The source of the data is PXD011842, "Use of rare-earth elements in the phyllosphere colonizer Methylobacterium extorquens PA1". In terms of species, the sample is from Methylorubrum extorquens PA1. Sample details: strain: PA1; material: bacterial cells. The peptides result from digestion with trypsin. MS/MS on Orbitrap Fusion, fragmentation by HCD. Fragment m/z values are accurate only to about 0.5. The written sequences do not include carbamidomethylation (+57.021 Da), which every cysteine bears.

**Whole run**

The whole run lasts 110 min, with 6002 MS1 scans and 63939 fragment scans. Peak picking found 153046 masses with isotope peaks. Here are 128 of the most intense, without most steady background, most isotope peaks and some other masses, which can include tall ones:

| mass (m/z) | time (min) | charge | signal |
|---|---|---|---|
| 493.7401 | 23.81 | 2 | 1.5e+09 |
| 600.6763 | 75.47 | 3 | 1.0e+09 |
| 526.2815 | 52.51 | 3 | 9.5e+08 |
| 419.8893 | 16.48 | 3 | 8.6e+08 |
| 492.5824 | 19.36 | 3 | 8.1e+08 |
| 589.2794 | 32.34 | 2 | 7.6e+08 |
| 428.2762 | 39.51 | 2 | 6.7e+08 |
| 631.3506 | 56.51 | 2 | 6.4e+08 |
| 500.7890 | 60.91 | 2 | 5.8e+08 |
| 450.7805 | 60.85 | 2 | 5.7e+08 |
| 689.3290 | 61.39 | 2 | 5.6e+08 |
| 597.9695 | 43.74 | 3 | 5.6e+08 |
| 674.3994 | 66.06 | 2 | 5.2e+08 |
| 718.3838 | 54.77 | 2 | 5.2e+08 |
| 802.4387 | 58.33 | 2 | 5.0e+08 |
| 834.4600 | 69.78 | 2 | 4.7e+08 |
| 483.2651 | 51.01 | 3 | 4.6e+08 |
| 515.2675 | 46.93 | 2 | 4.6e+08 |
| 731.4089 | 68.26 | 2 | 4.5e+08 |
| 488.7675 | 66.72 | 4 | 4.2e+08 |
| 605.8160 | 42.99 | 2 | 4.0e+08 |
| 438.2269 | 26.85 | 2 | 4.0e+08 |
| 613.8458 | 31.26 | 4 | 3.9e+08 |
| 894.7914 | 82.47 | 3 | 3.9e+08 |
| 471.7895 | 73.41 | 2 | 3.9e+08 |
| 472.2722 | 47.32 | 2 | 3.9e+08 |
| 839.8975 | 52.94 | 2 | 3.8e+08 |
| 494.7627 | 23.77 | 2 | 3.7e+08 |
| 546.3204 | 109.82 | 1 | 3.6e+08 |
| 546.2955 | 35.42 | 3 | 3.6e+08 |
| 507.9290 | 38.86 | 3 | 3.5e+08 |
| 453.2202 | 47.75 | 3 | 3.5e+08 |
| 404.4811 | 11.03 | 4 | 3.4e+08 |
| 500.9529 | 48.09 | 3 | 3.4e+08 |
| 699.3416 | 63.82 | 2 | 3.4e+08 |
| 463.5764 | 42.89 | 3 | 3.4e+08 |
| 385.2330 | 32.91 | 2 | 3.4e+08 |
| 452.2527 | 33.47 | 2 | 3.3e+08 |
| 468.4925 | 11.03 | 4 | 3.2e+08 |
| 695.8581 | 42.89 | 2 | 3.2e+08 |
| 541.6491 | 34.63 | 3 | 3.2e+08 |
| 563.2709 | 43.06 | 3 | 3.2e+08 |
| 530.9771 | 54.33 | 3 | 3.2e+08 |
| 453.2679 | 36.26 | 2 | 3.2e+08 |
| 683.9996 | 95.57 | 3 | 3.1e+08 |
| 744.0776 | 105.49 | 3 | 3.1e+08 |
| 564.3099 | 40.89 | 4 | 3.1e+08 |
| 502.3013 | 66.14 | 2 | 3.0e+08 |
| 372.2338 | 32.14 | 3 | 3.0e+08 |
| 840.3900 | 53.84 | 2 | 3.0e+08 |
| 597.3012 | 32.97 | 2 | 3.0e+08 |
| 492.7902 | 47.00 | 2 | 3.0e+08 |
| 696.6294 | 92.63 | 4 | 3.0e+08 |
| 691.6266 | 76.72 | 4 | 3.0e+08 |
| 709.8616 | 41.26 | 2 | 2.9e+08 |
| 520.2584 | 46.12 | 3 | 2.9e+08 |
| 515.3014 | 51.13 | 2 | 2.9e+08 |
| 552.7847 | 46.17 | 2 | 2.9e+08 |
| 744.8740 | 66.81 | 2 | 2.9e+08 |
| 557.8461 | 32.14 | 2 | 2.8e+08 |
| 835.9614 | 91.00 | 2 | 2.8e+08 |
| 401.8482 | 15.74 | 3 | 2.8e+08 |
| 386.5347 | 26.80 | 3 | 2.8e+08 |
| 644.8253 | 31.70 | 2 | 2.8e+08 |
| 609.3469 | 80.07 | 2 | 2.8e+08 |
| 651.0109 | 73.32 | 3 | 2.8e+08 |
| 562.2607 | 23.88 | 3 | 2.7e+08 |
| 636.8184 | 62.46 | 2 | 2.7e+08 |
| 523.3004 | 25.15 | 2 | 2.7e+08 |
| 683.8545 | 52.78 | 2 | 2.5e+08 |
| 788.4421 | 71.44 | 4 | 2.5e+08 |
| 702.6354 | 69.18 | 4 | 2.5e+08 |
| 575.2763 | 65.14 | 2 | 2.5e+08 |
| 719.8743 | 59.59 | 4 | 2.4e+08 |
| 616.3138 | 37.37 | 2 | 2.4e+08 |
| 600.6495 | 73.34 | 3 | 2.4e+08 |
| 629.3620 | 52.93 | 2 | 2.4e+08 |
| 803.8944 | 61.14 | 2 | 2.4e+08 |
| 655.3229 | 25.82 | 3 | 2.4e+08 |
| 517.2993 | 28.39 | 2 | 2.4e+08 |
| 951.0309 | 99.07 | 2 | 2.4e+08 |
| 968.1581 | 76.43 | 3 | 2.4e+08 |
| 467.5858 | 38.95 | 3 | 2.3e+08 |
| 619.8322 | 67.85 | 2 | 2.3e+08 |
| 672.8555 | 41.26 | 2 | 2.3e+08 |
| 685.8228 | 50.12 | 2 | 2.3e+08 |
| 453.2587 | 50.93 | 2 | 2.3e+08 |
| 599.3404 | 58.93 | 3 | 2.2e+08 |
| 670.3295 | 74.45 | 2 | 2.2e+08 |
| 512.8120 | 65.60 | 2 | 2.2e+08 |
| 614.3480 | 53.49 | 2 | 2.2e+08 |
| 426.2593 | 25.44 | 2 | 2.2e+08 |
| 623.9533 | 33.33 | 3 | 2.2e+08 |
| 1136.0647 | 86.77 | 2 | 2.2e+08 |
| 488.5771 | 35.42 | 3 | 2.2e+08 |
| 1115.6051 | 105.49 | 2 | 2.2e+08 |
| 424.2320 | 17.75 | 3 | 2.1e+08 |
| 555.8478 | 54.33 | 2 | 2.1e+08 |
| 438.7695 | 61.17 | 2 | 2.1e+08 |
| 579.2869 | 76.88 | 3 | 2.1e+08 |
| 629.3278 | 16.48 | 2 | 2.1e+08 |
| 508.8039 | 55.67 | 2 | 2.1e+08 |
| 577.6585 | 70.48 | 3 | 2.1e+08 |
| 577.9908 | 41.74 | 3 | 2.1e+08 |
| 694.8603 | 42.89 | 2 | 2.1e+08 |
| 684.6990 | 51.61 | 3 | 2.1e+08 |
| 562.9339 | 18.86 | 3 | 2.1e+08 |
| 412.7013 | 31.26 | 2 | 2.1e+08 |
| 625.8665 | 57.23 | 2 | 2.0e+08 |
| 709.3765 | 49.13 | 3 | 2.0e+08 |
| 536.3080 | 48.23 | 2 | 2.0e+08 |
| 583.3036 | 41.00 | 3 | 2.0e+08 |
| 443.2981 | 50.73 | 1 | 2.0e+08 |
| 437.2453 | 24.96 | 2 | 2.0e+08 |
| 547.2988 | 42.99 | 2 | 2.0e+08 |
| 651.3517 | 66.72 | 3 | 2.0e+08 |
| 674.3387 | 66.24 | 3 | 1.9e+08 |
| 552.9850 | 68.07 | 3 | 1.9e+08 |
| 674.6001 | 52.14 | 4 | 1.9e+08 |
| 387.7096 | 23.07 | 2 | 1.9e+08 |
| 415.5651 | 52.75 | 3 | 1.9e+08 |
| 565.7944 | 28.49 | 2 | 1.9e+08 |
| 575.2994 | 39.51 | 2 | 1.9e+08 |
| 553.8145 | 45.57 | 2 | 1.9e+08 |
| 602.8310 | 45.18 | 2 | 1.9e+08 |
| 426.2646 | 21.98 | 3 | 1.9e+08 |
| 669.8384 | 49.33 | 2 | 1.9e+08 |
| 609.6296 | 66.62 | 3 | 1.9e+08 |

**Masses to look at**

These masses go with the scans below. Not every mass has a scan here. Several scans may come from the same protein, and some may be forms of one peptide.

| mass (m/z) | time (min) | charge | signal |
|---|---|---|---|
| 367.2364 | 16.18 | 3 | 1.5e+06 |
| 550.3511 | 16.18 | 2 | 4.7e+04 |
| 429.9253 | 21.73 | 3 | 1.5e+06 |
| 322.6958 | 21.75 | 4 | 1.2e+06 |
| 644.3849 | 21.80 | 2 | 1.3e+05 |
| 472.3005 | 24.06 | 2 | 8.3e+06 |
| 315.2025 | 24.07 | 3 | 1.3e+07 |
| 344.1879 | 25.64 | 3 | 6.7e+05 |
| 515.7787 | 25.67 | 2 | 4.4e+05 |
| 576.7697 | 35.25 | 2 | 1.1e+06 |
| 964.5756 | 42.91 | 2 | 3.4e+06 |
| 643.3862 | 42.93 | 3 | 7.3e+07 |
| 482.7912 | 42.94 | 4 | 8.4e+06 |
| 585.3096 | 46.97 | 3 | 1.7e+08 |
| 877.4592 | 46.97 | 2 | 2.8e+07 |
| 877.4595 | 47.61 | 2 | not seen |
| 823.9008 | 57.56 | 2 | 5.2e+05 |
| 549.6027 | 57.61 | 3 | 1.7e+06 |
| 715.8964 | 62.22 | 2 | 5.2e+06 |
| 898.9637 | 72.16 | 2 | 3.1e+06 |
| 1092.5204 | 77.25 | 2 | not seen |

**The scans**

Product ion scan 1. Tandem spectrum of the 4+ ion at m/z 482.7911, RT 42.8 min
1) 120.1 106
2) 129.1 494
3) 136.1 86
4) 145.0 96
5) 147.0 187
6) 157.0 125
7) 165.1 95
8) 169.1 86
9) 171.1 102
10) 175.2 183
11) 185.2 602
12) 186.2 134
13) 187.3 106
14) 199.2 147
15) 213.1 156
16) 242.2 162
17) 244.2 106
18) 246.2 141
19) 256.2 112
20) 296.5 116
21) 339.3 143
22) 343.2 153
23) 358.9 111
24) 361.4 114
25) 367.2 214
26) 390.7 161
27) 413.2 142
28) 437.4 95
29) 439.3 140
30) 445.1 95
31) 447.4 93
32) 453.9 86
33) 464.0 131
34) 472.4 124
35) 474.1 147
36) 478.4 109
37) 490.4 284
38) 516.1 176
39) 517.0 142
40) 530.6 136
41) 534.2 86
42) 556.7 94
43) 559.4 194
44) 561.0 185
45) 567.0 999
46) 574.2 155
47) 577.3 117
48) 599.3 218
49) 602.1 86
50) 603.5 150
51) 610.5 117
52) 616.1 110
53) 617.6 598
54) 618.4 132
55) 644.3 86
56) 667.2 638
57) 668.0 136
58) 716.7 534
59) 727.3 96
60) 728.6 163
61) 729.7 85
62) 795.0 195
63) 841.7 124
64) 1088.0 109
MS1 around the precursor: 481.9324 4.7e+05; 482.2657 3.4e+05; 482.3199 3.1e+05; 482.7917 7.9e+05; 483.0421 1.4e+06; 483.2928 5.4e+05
Possible sequences: {"VLQGVVVSDKTDKTIVVK": "very high"}
Source protein: Small ribosomal subunit protein uS17 (rpsQ, A9W4R0, Methylorubrum extorquens)
Identified fragments: y(1)-H2O 129.1; y(1) 147.0; a(2) 185.2; b(2) 213.1; y(2) 246.2; y(12)+++ 445.1; y(5) 559.4; y(10)++ 574.2; y(11)++ 617.6; y(12)++ 667.2; y(13)++ 716.7

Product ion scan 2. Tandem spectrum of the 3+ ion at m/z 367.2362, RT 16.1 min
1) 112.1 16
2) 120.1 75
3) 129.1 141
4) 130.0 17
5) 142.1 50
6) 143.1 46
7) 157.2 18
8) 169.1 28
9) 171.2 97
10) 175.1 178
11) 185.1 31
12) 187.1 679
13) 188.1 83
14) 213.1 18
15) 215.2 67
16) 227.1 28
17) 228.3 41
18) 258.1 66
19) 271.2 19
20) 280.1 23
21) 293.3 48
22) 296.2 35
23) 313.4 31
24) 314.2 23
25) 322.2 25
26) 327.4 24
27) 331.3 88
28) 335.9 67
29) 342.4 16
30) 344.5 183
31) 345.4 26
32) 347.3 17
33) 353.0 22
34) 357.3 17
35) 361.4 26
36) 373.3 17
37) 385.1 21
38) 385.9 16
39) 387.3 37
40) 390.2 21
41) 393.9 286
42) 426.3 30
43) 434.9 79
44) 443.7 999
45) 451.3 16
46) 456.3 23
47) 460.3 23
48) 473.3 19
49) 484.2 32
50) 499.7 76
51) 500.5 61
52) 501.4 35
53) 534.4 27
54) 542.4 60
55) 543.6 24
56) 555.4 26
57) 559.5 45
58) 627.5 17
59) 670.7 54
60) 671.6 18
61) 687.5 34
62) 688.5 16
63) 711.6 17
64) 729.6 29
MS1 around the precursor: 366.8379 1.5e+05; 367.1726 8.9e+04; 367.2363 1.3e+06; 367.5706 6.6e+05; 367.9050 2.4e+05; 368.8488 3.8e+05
Possible sequences: {"TIVVKVERR": "very high"}
Source protein: Small ribosomal subunit protein uS17 (rpsQ, A9W4R0, Methylorubrum extorquens)
Identified fragments: y(1) 175.1; a(2) 187.1; b(2) 215.2; y(2) 331.3; y(5)++ 344.5; y(6)++ 393.9; y(7)++ 443.7; y(3) 460.3; y(5) 687.5; y(5) isotope 688.5

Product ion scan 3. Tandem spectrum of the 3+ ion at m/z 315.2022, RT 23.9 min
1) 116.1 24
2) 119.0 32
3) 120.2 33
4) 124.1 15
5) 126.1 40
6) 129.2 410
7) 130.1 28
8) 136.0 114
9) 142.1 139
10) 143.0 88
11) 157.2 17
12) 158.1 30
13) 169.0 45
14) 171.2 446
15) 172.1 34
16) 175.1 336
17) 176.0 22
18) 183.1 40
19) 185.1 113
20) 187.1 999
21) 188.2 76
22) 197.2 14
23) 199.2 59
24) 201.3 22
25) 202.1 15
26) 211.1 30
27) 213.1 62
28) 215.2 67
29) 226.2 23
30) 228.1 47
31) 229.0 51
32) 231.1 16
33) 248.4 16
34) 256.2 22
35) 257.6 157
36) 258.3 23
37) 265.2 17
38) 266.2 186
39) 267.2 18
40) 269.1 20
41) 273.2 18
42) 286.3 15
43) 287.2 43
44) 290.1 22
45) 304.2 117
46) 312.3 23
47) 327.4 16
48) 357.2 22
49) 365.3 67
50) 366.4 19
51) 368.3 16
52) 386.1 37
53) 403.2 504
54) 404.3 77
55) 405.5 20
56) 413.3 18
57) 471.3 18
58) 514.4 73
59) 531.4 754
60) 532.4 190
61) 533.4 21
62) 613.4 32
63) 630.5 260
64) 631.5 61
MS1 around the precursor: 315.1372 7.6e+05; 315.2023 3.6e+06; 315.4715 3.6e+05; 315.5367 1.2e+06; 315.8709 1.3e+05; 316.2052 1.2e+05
Compared with scan 2, the neutral mass is about 156.10 Da lighter. Shared peaks include that scan's b(2) and y(1). Shifted by that mass, divided by the ion's charge: that scan's y(3) to 304.2 (y(2) here), y(5) to 531.4 (y(4) here), y(5)++ to 266.2 (y(4)++ here), y(7)++ to 365.3 (y(6)++ here).
Possible sequences: {"TIVVKVER": "very high"}
Source protein: Small ribosomal subunit protein uS17 (rpsQ, A9W4R0, Methylorubrum extorquens)
Identified fragments: y(1) 175.1; a(2) 187.1; b(2) 215.2; y(4)++ 266.2; y(2)-NH3 287.2; y(2) 304.2; y(6)++ 365.3; y(3) 403.2; y(3) isotope 404.3; b(4) 413.3; y(4) 531.4; y(4) isotope 532.4; y(5) 630.5; y(5) isotope 631.5

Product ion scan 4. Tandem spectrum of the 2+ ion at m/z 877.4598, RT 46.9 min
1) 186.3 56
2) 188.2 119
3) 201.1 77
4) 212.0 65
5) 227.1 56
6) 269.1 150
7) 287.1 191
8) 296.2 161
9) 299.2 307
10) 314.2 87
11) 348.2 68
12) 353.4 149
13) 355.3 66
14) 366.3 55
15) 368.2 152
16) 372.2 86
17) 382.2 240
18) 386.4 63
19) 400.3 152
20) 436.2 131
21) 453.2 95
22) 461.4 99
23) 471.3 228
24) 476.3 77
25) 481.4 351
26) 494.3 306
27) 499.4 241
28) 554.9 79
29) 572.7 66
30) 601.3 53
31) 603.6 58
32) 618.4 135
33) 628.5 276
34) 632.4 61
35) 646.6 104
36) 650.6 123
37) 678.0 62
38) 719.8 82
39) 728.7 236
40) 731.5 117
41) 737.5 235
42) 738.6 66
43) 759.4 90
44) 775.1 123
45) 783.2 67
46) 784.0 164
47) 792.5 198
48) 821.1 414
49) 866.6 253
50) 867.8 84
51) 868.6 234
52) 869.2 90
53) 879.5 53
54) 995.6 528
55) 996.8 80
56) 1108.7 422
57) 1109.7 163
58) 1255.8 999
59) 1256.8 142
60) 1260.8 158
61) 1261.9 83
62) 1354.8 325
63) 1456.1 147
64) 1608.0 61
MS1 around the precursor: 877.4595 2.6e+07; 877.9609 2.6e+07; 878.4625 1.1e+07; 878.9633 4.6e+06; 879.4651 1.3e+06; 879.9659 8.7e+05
Possible sequences: {"IGQTVFIEESRPYSK": "very high"}
Source protein: Small ribosomal subunit protein uS17 (rpsQ, A9W4R0, Methylorubrum extorquens)
Identified fragments: b(3) 299.2; b(4)-H2O 382.2; b(4) 400.3; a(5) 471.3; y(4)-H2O 476.3; b(5)-H2O 481.4; y(4) 494.3; b(5) 499.4; y(9)++ 554.9; a(6) 618.4; b(6)-H2O or y(10)++ 628.5; y(5)-H2O 632.4; b(6) 646.6; y(5) 650.6; y(11)++ 678.0; y(12)++ 728.7; a(7) 731.5; y(6) 737.5; y(6) isotope 738.6; y(13)++ 792.5; y(14)++ 821.1; y(7) 866.6; p-H2O++ 868.6; y(8) 995.6; y(9) 1108.7; y(9) isotope 1109.7; y(10) 1255.8; y(10) isotope 1256.8; b(11) 1260.8; b(11) isotope 1261.9; y(11) 1354.8; b(14) 1608.0

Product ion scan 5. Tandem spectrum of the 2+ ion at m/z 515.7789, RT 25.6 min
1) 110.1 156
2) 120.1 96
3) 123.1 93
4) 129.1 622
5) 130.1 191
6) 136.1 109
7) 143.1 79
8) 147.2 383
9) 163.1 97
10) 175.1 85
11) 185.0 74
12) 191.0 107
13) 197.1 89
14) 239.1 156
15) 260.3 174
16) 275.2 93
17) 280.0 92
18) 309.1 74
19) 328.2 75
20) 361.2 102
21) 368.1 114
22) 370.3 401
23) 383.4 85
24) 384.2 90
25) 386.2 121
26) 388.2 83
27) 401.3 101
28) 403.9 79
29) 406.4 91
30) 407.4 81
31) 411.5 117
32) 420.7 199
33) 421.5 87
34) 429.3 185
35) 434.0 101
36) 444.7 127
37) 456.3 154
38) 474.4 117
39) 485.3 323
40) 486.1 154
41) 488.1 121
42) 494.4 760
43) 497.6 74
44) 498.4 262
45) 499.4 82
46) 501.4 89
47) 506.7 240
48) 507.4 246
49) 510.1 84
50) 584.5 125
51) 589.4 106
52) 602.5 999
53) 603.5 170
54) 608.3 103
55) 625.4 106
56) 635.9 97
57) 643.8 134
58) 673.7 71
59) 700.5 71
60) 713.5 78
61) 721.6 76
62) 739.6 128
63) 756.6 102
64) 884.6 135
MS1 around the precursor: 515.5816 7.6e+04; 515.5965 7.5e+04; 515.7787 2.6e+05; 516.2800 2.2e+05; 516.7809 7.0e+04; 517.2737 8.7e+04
Possible sequences: {"(+43.01)-FTHPVMKK": "high"}
Source protein: Small ribosomal subunit protein uS17 (rpsQ, A9W4R0, Methylorubrum extorquens)
Identified fragments: immonium H 110.1; immonium F 120.1; y(1) 147.2; b(1) 191.0; y(2) 275.2; y(6)++ 370.3; a(3) 401.3; y(3) 406.4; b(3) 429.3; a(4) 498.4; y(5) 602.5; y(5) isotope 603.5; b(5) 625.4; y(6)-H2O 721.6; y(6) 739.6; b(6) 756.6; b(7) 884.6

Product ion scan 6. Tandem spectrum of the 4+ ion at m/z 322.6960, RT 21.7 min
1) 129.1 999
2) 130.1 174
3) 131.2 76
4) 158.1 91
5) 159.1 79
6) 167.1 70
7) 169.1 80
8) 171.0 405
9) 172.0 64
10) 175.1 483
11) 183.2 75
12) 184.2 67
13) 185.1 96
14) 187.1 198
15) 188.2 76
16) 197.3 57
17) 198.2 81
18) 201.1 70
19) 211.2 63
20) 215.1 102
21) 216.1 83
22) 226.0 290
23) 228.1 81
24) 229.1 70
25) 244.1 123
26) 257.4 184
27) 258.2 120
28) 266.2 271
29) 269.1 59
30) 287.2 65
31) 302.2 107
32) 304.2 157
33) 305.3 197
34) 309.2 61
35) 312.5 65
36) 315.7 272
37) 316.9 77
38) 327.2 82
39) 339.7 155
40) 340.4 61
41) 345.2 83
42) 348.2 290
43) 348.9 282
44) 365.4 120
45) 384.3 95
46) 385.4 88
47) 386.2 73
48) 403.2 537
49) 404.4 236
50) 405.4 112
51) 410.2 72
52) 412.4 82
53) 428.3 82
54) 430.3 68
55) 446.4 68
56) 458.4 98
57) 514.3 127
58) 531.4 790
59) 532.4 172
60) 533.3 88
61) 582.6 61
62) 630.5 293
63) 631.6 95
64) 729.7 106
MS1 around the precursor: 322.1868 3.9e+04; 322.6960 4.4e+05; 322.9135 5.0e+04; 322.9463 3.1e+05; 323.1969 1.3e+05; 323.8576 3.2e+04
Relative to scan 3, the neutral mass is about 344.17 Da heavier. The peaks in common include that scan's y(1), y(2), y(3), y(4), y(5) and y(6)++.
Possible sequences: {"TDKTIVVKVER": "very high"}
Source protein: Small ribosomal subunit protein uS17 (rpsQ, A9W4R0, Methylorubrum extorquens)
Identified fragments: y(1) 175.1; y(6)+++ 244.1; y(2)-NH3 287.2; y(2) 304.2; y(5)++ or y(8)+++ 315.7; b(3)-H2O 327.2; b(3) 345.2; y(6)++ 365.4; y(3) 403.2; b(4)-H2O 428.3; b(4) 446.4; y(4)-NH3 514.3; y(4) 531.4; y(4) isotope 532.4; y(5) 630.5; y(5) isotope 631.6; y(6) 729.7

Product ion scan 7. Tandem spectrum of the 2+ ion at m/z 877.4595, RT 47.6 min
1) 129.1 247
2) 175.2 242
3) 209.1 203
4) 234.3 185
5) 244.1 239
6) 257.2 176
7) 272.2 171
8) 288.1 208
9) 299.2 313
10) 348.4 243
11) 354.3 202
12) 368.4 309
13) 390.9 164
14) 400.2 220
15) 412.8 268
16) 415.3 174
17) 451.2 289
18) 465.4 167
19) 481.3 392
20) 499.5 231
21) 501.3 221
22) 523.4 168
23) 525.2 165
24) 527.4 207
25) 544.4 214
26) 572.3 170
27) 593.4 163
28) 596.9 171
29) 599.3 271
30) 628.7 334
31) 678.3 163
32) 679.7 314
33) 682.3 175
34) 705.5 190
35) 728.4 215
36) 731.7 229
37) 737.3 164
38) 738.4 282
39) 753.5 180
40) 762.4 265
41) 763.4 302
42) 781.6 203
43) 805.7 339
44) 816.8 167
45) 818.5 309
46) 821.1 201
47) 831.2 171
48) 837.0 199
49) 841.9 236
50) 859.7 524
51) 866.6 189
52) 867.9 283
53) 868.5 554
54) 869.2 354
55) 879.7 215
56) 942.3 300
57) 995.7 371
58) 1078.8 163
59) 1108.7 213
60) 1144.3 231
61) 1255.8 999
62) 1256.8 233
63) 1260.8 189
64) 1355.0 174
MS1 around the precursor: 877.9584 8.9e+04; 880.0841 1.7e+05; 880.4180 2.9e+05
Same precursor as scan 4. The peaks in common include scan 4's b(11), y(7), y(8), y(9), y(10), y(11), y(11)++ and y(14)++.
Possible sequences: {"IGQTVFIEESRPYSK": "very high"}
Source protein: Small ribosomal subunit protein uS17 (rpsQ, A9W4R0, Methylorubrum extorquens)
Identified fragments: y(1)-H2O 129.1; y(2) 234.3; b(3) 299.2; b(4) 400.2; b(5)-H2O 481.3; b(5) 499.5; y(10)++ 628.7; y(11)++ 678.3; b(12)++ 679.7; y(14)++ 821.1; y(7) 866.6; p-H2O++ 868.5; y(8) 995.7; y(9) 1108.7; y(10) 1255.8; y(10) isotope 1256.8; b(11) 1260.8; y(11) 1355.0

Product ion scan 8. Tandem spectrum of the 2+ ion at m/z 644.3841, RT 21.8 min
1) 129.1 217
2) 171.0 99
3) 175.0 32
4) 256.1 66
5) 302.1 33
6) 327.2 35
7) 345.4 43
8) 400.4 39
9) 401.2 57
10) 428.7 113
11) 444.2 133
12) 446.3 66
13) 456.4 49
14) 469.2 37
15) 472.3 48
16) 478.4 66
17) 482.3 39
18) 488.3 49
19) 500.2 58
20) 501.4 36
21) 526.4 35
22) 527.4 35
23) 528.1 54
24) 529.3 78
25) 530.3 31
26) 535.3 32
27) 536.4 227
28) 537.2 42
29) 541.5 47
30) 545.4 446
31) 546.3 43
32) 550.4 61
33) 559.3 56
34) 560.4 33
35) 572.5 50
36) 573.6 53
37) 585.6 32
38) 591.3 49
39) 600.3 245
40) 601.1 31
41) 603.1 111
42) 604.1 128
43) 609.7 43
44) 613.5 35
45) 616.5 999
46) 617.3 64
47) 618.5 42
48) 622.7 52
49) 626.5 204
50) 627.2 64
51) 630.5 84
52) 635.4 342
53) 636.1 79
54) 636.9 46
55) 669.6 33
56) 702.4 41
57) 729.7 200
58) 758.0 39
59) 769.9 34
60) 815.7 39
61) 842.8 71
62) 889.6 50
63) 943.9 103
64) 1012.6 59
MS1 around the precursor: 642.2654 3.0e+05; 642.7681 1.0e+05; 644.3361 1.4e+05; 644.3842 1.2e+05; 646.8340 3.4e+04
Same neutral mass as scan 6, in a different charge state and at about the same time. Recurring here: that scan's b(3), b(4), y(5) and y(6).
Possible sequences: {"TDKTIVVKVER": "very high"}
Source protein: Small ribosomal subunit protein uS17 (rpsQ, A9W4R0, Methylorubrum extorquens)
Identified fragments: b(3)-H2O 327.2; b(3) 345.4; b(4) 446.3; y(9)++ 536.4; b(5)-H2O 541.5; y(5)-NH3 613.5; y(5) 630.5; p-H2O++ 635.4; y(6) 729.7; y(7) 842.8; y(8) 943.9

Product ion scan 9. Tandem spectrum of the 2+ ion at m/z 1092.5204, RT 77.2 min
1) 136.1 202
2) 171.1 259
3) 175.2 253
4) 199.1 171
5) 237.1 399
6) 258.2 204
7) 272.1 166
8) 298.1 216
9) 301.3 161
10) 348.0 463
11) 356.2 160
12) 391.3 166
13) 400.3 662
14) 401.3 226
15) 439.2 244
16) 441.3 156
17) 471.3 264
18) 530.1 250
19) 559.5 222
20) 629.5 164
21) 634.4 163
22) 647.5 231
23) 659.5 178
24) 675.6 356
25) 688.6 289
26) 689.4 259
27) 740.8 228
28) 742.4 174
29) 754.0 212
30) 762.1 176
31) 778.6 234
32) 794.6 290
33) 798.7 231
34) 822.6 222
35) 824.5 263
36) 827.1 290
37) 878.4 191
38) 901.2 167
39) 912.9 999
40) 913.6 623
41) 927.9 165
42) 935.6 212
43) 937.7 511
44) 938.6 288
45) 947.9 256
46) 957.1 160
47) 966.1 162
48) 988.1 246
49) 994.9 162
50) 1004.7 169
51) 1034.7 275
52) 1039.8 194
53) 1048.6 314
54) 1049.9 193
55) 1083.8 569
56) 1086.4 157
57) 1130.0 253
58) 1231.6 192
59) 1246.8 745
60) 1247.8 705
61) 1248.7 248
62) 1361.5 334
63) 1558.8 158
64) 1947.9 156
Possible sequences: {"VHYAGFFDPGFGLSEAGGAGAR via the M+1 peak": "high"}
Source protein: 2'-deoxycytidine 5'-triphosphate deaminase (KEC54_01770, A0AAX3WFS5, Methylorubrum extorquens)
Identified fragments: immonium Y 136.1; y(1) 175.2; b(2) 237.1; y(4)-H2O 356.2; b(3) 400.3; b(3) isotope 401.3; b(4) 471.3; y(7) 559.5; a(6) 647.5; b(6) 675.6; y(8) 688.6; a(7) 794.6; b(7) 822.6; b(8) 937.7; b(8) isotope 938.6; b(9) 1034.7; y(14) 1246.8; y(14) isotope 1247.8; y(15) 1361.5

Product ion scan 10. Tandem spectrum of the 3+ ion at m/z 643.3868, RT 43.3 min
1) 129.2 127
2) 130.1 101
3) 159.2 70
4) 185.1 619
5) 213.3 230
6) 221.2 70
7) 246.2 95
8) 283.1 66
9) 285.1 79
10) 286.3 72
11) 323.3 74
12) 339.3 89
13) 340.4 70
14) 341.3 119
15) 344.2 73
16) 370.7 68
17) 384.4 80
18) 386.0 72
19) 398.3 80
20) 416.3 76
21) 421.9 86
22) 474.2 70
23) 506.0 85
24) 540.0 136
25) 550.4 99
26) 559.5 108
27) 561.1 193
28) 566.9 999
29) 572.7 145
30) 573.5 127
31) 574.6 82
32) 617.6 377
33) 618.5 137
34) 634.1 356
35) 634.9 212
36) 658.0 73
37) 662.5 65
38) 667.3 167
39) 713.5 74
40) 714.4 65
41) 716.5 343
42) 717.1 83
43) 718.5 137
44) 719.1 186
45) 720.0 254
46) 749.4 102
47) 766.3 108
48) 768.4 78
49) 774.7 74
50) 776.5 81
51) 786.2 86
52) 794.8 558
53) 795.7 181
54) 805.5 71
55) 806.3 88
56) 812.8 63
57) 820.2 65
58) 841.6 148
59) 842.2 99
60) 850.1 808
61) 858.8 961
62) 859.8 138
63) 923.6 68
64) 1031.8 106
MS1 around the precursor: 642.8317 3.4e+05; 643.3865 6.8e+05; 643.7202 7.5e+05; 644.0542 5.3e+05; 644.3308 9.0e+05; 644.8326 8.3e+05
The same neutral mass as scan 1, in a different charge state and at about the same time. The peaks in common include that scan's b(2), y(2), y(5), y(11)++ and y(13)++.
Possible sequences: {"VLQGVVVSDKTDKTIVVK": "very high"}
Source protein: Small ribosomal subunit protein uS17 (rpsQ, A9W4R0, Methylorubrum extorquens)
Identified fragments: y(1)-H2O 129.2; a(2) 185.1; b(2) 213.3; y(2) 246.2; b(3)-H2O 323.3; b(3) 341.3; y(6)++ 344.2; b(4) 398.3; y(5) 559.5; y(16)+++ 572.7; y(11)++ 617.6; y(12)-H2O++ 658.0; y(12)++ or a(7) 667.3; y(13)++ 716.5; y(14)++ 766.3; y(15)++ 794.8; b(16)++ 842.2; y(16)++ 858.8; y(9) 1031.8

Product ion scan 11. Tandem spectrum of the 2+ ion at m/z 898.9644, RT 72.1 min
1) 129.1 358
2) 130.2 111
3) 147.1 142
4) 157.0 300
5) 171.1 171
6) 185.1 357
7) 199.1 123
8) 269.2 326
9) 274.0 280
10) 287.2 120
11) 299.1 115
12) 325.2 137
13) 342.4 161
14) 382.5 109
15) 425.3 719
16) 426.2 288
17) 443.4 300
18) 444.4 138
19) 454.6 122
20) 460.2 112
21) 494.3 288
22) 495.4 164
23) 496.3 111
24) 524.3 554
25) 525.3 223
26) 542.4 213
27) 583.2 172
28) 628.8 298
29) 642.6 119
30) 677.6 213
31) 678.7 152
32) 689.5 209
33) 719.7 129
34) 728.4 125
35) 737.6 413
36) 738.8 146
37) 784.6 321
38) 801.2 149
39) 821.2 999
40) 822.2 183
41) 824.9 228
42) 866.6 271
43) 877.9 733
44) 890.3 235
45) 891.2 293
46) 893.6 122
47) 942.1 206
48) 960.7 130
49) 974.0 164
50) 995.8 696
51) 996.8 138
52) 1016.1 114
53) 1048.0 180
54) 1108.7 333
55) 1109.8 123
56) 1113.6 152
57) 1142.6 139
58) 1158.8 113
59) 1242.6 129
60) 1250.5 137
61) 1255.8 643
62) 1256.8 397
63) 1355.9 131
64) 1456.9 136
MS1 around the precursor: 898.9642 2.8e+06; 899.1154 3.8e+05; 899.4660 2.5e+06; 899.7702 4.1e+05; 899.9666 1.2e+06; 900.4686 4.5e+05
Compared with scan 4, this peptide measures about 43.01 Da heavier. Shared peaks include scan 4's y(4), y(6), y(7), y(8), y(9), y(10) and y(14)++. Moved by the same mass: that scan's b(3) to 342.4, b(4) to 443.4, b(5) to 542.4, b(6) to 689.5.
Possible sequences: {"(+43.01)-IGQTVFIEESRPYSK": "high"}
Source protein: Small ribosomal subunit protein uS17 (rpsQ, A9W4R0, Methylorubrum extorquens)
Identified fragments: a(1) or y(1)-H2O 129.1; y(1) 147.1; b(1) 157.0; b(3)-NH3 325.2; b(3) 342.4; b(4)-H2O 425.3; b(4) 443.4; y(4) 494.3; b(5)-H2O 524.3; b(5) 542.4; y(10)++ 628.8; b(6) 689.5; y(6) 737.6; b(7)-H2O 784.6; y(14)++ 821.2; y(7) 866.6; p-H2O++ 890.3; y(8) 995.8; y(8) isotope 996.8; y(9) 1108.7; y(9) isotope 1109.8; y(10) 1255.8; y(10) isotope 1256.8

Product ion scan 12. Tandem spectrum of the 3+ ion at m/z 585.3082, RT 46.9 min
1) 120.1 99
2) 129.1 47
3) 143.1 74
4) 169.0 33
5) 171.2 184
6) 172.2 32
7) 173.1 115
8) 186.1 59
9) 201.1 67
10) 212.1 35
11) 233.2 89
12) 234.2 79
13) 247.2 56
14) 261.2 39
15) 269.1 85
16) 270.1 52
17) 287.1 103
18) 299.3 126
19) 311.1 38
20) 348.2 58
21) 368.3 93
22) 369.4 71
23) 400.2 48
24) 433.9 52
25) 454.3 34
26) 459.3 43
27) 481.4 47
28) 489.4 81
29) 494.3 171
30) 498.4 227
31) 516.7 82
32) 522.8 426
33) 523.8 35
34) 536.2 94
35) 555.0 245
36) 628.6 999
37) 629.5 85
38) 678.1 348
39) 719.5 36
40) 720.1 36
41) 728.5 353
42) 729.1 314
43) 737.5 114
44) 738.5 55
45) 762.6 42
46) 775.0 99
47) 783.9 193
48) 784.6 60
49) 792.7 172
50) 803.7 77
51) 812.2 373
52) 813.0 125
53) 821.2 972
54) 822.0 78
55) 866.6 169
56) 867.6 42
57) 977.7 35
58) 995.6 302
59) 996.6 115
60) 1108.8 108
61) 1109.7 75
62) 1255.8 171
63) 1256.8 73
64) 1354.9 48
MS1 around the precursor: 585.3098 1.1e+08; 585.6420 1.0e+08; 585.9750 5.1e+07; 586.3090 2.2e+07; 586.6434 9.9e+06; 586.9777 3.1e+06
Same neutral mass as scan 7, in a different charge state. Recurring here: scan 7's y(7), y(8), y(9), y(10), y(10)++, y(11), y(11)++ and y(14)++.
Possible sequences: {"IGQTVFIEESRPYSK": "very high"}
Source protein: Small ribosomal subunit protein uS17 (rpsQ, A9W4R0, Methylorubrum extorquens)
Identified fragments: immonium F 120.1; b(2) 171.2; b(3) 299.3; b(4) 400.2; y(7)++ 433.9; b(5)-H2O 481.4; y(8)-H2O++ 489.4; y(4) 494.3; y(8)++ 498.4; y(9)++ 555.0; y(10)++ 628.6; y(11)++ 678.1; y(12)++ 728.5; y(6) 737.5; y(6) isotope 738.5; y(13)++ 792.7; y(14)-H2O++ 812.2; y(14)++ 821.2; y(7) 866.6; y(7) isotope 867.6; y(8) 995.6; y(8) isotope 996.6; y(9) 1108.8; y(9) isotope 1109.7; y(10) 1255.8; y(10) isotope 1256.8; y(11) 1354.9

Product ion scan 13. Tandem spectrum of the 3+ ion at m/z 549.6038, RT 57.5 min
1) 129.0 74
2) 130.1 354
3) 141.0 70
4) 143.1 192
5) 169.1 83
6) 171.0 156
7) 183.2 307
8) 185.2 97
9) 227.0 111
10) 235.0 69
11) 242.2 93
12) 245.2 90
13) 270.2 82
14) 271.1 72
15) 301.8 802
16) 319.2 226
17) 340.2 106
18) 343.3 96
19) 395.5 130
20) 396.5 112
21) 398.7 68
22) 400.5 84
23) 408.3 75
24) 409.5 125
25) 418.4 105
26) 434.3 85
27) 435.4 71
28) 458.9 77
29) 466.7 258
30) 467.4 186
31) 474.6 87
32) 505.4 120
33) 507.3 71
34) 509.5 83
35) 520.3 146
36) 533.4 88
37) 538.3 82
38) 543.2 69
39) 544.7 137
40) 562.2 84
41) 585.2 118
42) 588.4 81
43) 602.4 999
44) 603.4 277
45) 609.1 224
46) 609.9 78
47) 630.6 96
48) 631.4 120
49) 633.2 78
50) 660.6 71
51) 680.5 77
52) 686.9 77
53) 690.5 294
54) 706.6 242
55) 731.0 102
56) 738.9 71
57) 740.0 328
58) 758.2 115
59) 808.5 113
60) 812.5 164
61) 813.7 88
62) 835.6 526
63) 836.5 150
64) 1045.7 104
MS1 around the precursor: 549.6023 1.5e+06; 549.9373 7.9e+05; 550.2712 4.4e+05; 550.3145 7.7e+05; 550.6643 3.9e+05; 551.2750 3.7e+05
Possible sequences: {"TRDFWEPLPADGSR": "very high"}
Source protein: 2'-deoxycytidine 5'-triphosphate deaminase (KEC54_01770, A0AAX3WFS5, Methylorubrum extorquens)
Identified fragments: b(2)++ 130.1; y(2)-NH3 245.2; y(6)++ 301.8; y(3) 319.2; b(6)++ 418.4; y(4) 434.3; b(7)++ 466.7; y(5) 505.4; b(4) 520.3; y(6) 602.4; y(6) isotope 603.4; b(5) 706.6; y(8) 812.5; y(8) isotope 813.7; b(6) 835.6; b(6) isotope 836.5; b(8) 1045.7

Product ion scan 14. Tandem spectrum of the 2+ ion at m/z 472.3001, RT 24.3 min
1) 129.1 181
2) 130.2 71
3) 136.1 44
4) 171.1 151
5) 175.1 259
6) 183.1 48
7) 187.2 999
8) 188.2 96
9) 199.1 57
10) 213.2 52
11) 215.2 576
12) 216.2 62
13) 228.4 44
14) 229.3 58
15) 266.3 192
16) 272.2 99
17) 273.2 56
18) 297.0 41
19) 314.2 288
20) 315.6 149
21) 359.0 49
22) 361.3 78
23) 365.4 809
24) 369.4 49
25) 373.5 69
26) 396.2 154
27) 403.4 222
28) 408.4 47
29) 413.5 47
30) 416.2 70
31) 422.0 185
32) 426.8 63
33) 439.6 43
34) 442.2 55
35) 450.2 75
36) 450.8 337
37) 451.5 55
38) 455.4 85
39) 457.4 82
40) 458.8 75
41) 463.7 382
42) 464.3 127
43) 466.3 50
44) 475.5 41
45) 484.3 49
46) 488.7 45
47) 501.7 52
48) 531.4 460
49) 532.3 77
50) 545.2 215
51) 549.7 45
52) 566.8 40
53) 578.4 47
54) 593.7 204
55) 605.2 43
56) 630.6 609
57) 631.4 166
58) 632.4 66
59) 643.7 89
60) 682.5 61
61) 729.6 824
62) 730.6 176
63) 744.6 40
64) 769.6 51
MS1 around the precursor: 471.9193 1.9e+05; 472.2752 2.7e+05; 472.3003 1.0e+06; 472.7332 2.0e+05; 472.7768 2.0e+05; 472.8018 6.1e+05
The same neutral mass as scan 3, at another charge and at about the same time. Shared peaks include that scan's b(2), y(1), y(3), y(4), y(4)++, y(5) and y(6)++.
Possible sequences: {"TIVVKVER": "very high"}
Source protein: Small ribosomal subunit protein uS17 (rpsQ, A9W4R0, Methylorubrum extorquens)
Identified fragments: y(1) 175.1; a(2) 187.2; b(2) 215.2; y(4)++ 266.3; b(3) 314.2; y(6)++ 365.4; y(3) 403.4; y(7)++ 422.0; p-H2O++ 463.7; y(4) 531.4; y(4) isotope 532.3; y(5) 630.6; y(5) isotope 631.4; y(6) 729.6; y(6) isotope 730.6; b(7) 769.6

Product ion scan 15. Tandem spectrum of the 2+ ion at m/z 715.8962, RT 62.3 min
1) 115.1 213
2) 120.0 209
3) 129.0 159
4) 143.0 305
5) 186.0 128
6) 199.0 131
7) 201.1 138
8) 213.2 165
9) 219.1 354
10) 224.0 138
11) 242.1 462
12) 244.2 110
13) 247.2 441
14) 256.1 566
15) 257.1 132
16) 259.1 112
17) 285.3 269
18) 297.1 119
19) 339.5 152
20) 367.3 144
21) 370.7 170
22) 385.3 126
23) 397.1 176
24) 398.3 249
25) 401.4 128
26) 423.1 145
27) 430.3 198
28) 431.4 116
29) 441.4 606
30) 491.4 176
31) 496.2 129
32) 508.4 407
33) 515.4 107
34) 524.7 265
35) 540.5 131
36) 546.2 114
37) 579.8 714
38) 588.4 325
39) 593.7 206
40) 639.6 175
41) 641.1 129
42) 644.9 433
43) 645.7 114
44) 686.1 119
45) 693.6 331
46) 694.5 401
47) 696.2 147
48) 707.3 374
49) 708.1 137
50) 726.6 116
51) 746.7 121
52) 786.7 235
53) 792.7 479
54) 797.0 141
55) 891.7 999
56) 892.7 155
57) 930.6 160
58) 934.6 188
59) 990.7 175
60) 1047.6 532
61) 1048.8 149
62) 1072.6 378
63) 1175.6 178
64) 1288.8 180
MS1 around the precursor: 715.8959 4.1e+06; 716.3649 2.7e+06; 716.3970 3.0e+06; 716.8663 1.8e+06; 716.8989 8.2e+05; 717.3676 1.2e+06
Possible sequences: {"(+43.01)-VLQGVVVSDKTDK": "high"}
Source protein: Small ribosomal subunit protein uS17 (rpsQ, A9W4R0, Methylorubrum extorquens)
Identified fragments: a(1) 115.1; b(1) 143.0; y(2)-H2O 244.2; b(2) 256.1; b(3)-NH3 367.3; y(7)++ 397.1; b(4) 441.4; y(4) 491.4; y(9)++ 496.2; y(10)++ 524.7; b(5) 540.5; y(11)++ or y(5)-H2O 588.4; b(6) 639.6; y(12)++ 644.9; y(6) 693.6; p-H2O++ 707.3; y(7) 792.7; y(8) 891.7; y(8) isotope 892.7; y(9) 990.7; y(10) 1047.6; y(10) isotope 1048.8; y(11) 1175.6; y(12) 1288.8

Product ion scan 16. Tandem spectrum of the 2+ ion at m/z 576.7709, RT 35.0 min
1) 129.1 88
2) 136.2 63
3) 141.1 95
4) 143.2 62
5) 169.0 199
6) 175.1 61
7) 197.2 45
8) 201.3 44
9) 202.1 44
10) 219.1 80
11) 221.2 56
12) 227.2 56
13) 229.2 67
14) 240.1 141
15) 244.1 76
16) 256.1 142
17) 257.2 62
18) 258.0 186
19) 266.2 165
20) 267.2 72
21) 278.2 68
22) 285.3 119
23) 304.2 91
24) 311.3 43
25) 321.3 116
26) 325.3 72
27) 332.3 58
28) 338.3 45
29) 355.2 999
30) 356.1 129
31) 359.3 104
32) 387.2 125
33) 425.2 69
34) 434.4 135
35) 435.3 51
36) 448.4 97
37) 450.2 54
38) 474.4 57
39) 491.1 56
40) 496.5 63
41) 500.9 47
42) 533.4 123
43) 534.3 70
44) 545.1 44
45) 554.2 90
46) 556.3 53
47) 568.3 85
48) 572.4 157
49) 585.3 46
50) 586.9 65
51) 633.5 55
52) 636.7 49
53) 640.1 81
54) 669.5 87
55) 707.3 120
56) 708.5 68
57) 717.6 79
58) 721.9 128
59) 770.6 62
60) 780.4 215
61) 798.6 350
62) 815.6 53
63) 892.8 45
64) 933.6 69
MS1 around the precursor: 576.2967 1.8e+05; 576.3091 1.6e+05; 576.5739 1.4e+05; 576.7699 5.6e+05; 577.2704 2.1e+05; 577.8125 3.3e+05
Possible sequences: {"HFASEPEPPAA": "very high"}
Source protein: 2'-deoxycytidine 5'-triphosphate deaminase (KEC54_01770, A0AAX3WFS5, Methylorubrum extorquens)
Identified fragments: y(2)-H2O 143.2; y(3) 258.0; b(2) 285.3; b(3)-H2O 338.3; y(4) 355.2; b(4)-H2O 425.2; b(8)++ 448.4; b(5)-H2O 554.2; b(5) 572.4; b(6) 669.5; b(7)-H2O 780.4; b(7) 798.6

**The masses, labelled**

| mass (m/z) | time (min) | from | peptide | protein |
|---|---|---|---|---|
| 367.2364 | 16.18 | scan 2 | TIVVKVERR | rpsQ |
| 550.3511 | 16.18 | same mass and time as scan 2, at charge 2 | TIVVKVERR | rpsQ |
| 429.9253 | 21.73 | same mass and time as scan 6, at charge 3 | TDKTIVVKVER | rpsQ |
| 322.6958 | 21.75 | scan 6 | TDKTIVVKVER | rpsQ |
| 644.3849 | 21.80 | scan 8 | TDKTIVVKVER | rpsQ |
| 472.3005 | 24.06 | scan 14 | TIVVKVER | rpsQ |
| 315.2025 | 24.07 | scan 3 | TIVVKVER | rpsQ |
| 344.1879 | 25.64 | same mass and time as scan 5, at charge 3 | (+43.01)-FTHPVMKK | rpsQ |
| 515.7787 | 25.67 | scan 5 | (+43.01)-FTHPVMKK | rpsQ |
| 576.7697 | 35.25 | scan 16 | HFASEPEPPAA | 2'-deoxycytidine 5'-triphosphate deaminase (A0AAX3WFS5) |
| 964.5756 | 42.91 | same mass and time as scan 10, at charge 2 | VLQGVVVSDKTDKTIVVK | rpsQ |
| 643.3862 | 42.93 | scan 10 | VLQGVVVSDKTDKTIVVK | rpsQ |
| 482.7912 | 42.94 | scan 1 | VLQGVVVSDKTDKTIVVK | rpsQ |
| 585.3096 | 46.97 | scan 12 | IGQTVFIEESRPYSK | rpsQ |
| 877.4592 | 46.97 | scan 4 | IGQTVFIEESRPYSK | rpsQ |
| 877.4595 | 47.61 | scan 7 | IGQTVFIEESRPYSK | rpsQ |
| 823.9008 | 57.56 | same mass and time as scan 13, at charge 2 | TRDFWEPLPADGSR | 2'-deoxycytidine 5'-triphosphate deaminase (A0AAX3WFS5) |
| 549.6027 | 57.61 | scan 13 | TRDFWEPLPADGSR | 2'-deoxycytidine 5'-triphosphate deaminase (A0AAX3WFS5) |
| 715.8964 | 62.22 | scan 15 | (+43.01)-VLQGVVVSDKTDK | rpsQ |
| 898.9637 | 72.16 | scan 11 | (+43.01)-IGQTVFIEESRPYSK | rpsQ |
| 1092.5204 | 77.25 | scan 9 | VHYAGFFDPGFGLSEAGGAGAR via the M+1 peak | 2'-deoxycytidine 5'-triphosphate deaminase (A0AAX3WFS5) |

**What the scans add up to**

- Scans 1, 2, 3, 4, 5, 6, 7, 8, 10, 11, 12, 14 and 15: 7 peptides of Small ribosomal subunit protein uS17 (rpsQ, A9W4R0, Methylorubrum extorquens). These scans cover residues 5-34 and 53-67 of its 88 residues.
- Scans 9, 13 and 16: 3 peptides of 2'-deoxycytidine 5'-triphosphate deaminase (KEC54_01770, A0AAX3WFS5, Methylorubrum extorquens). These scans cover residues 234-247, 287-308 and 362-372 of its 372 residues.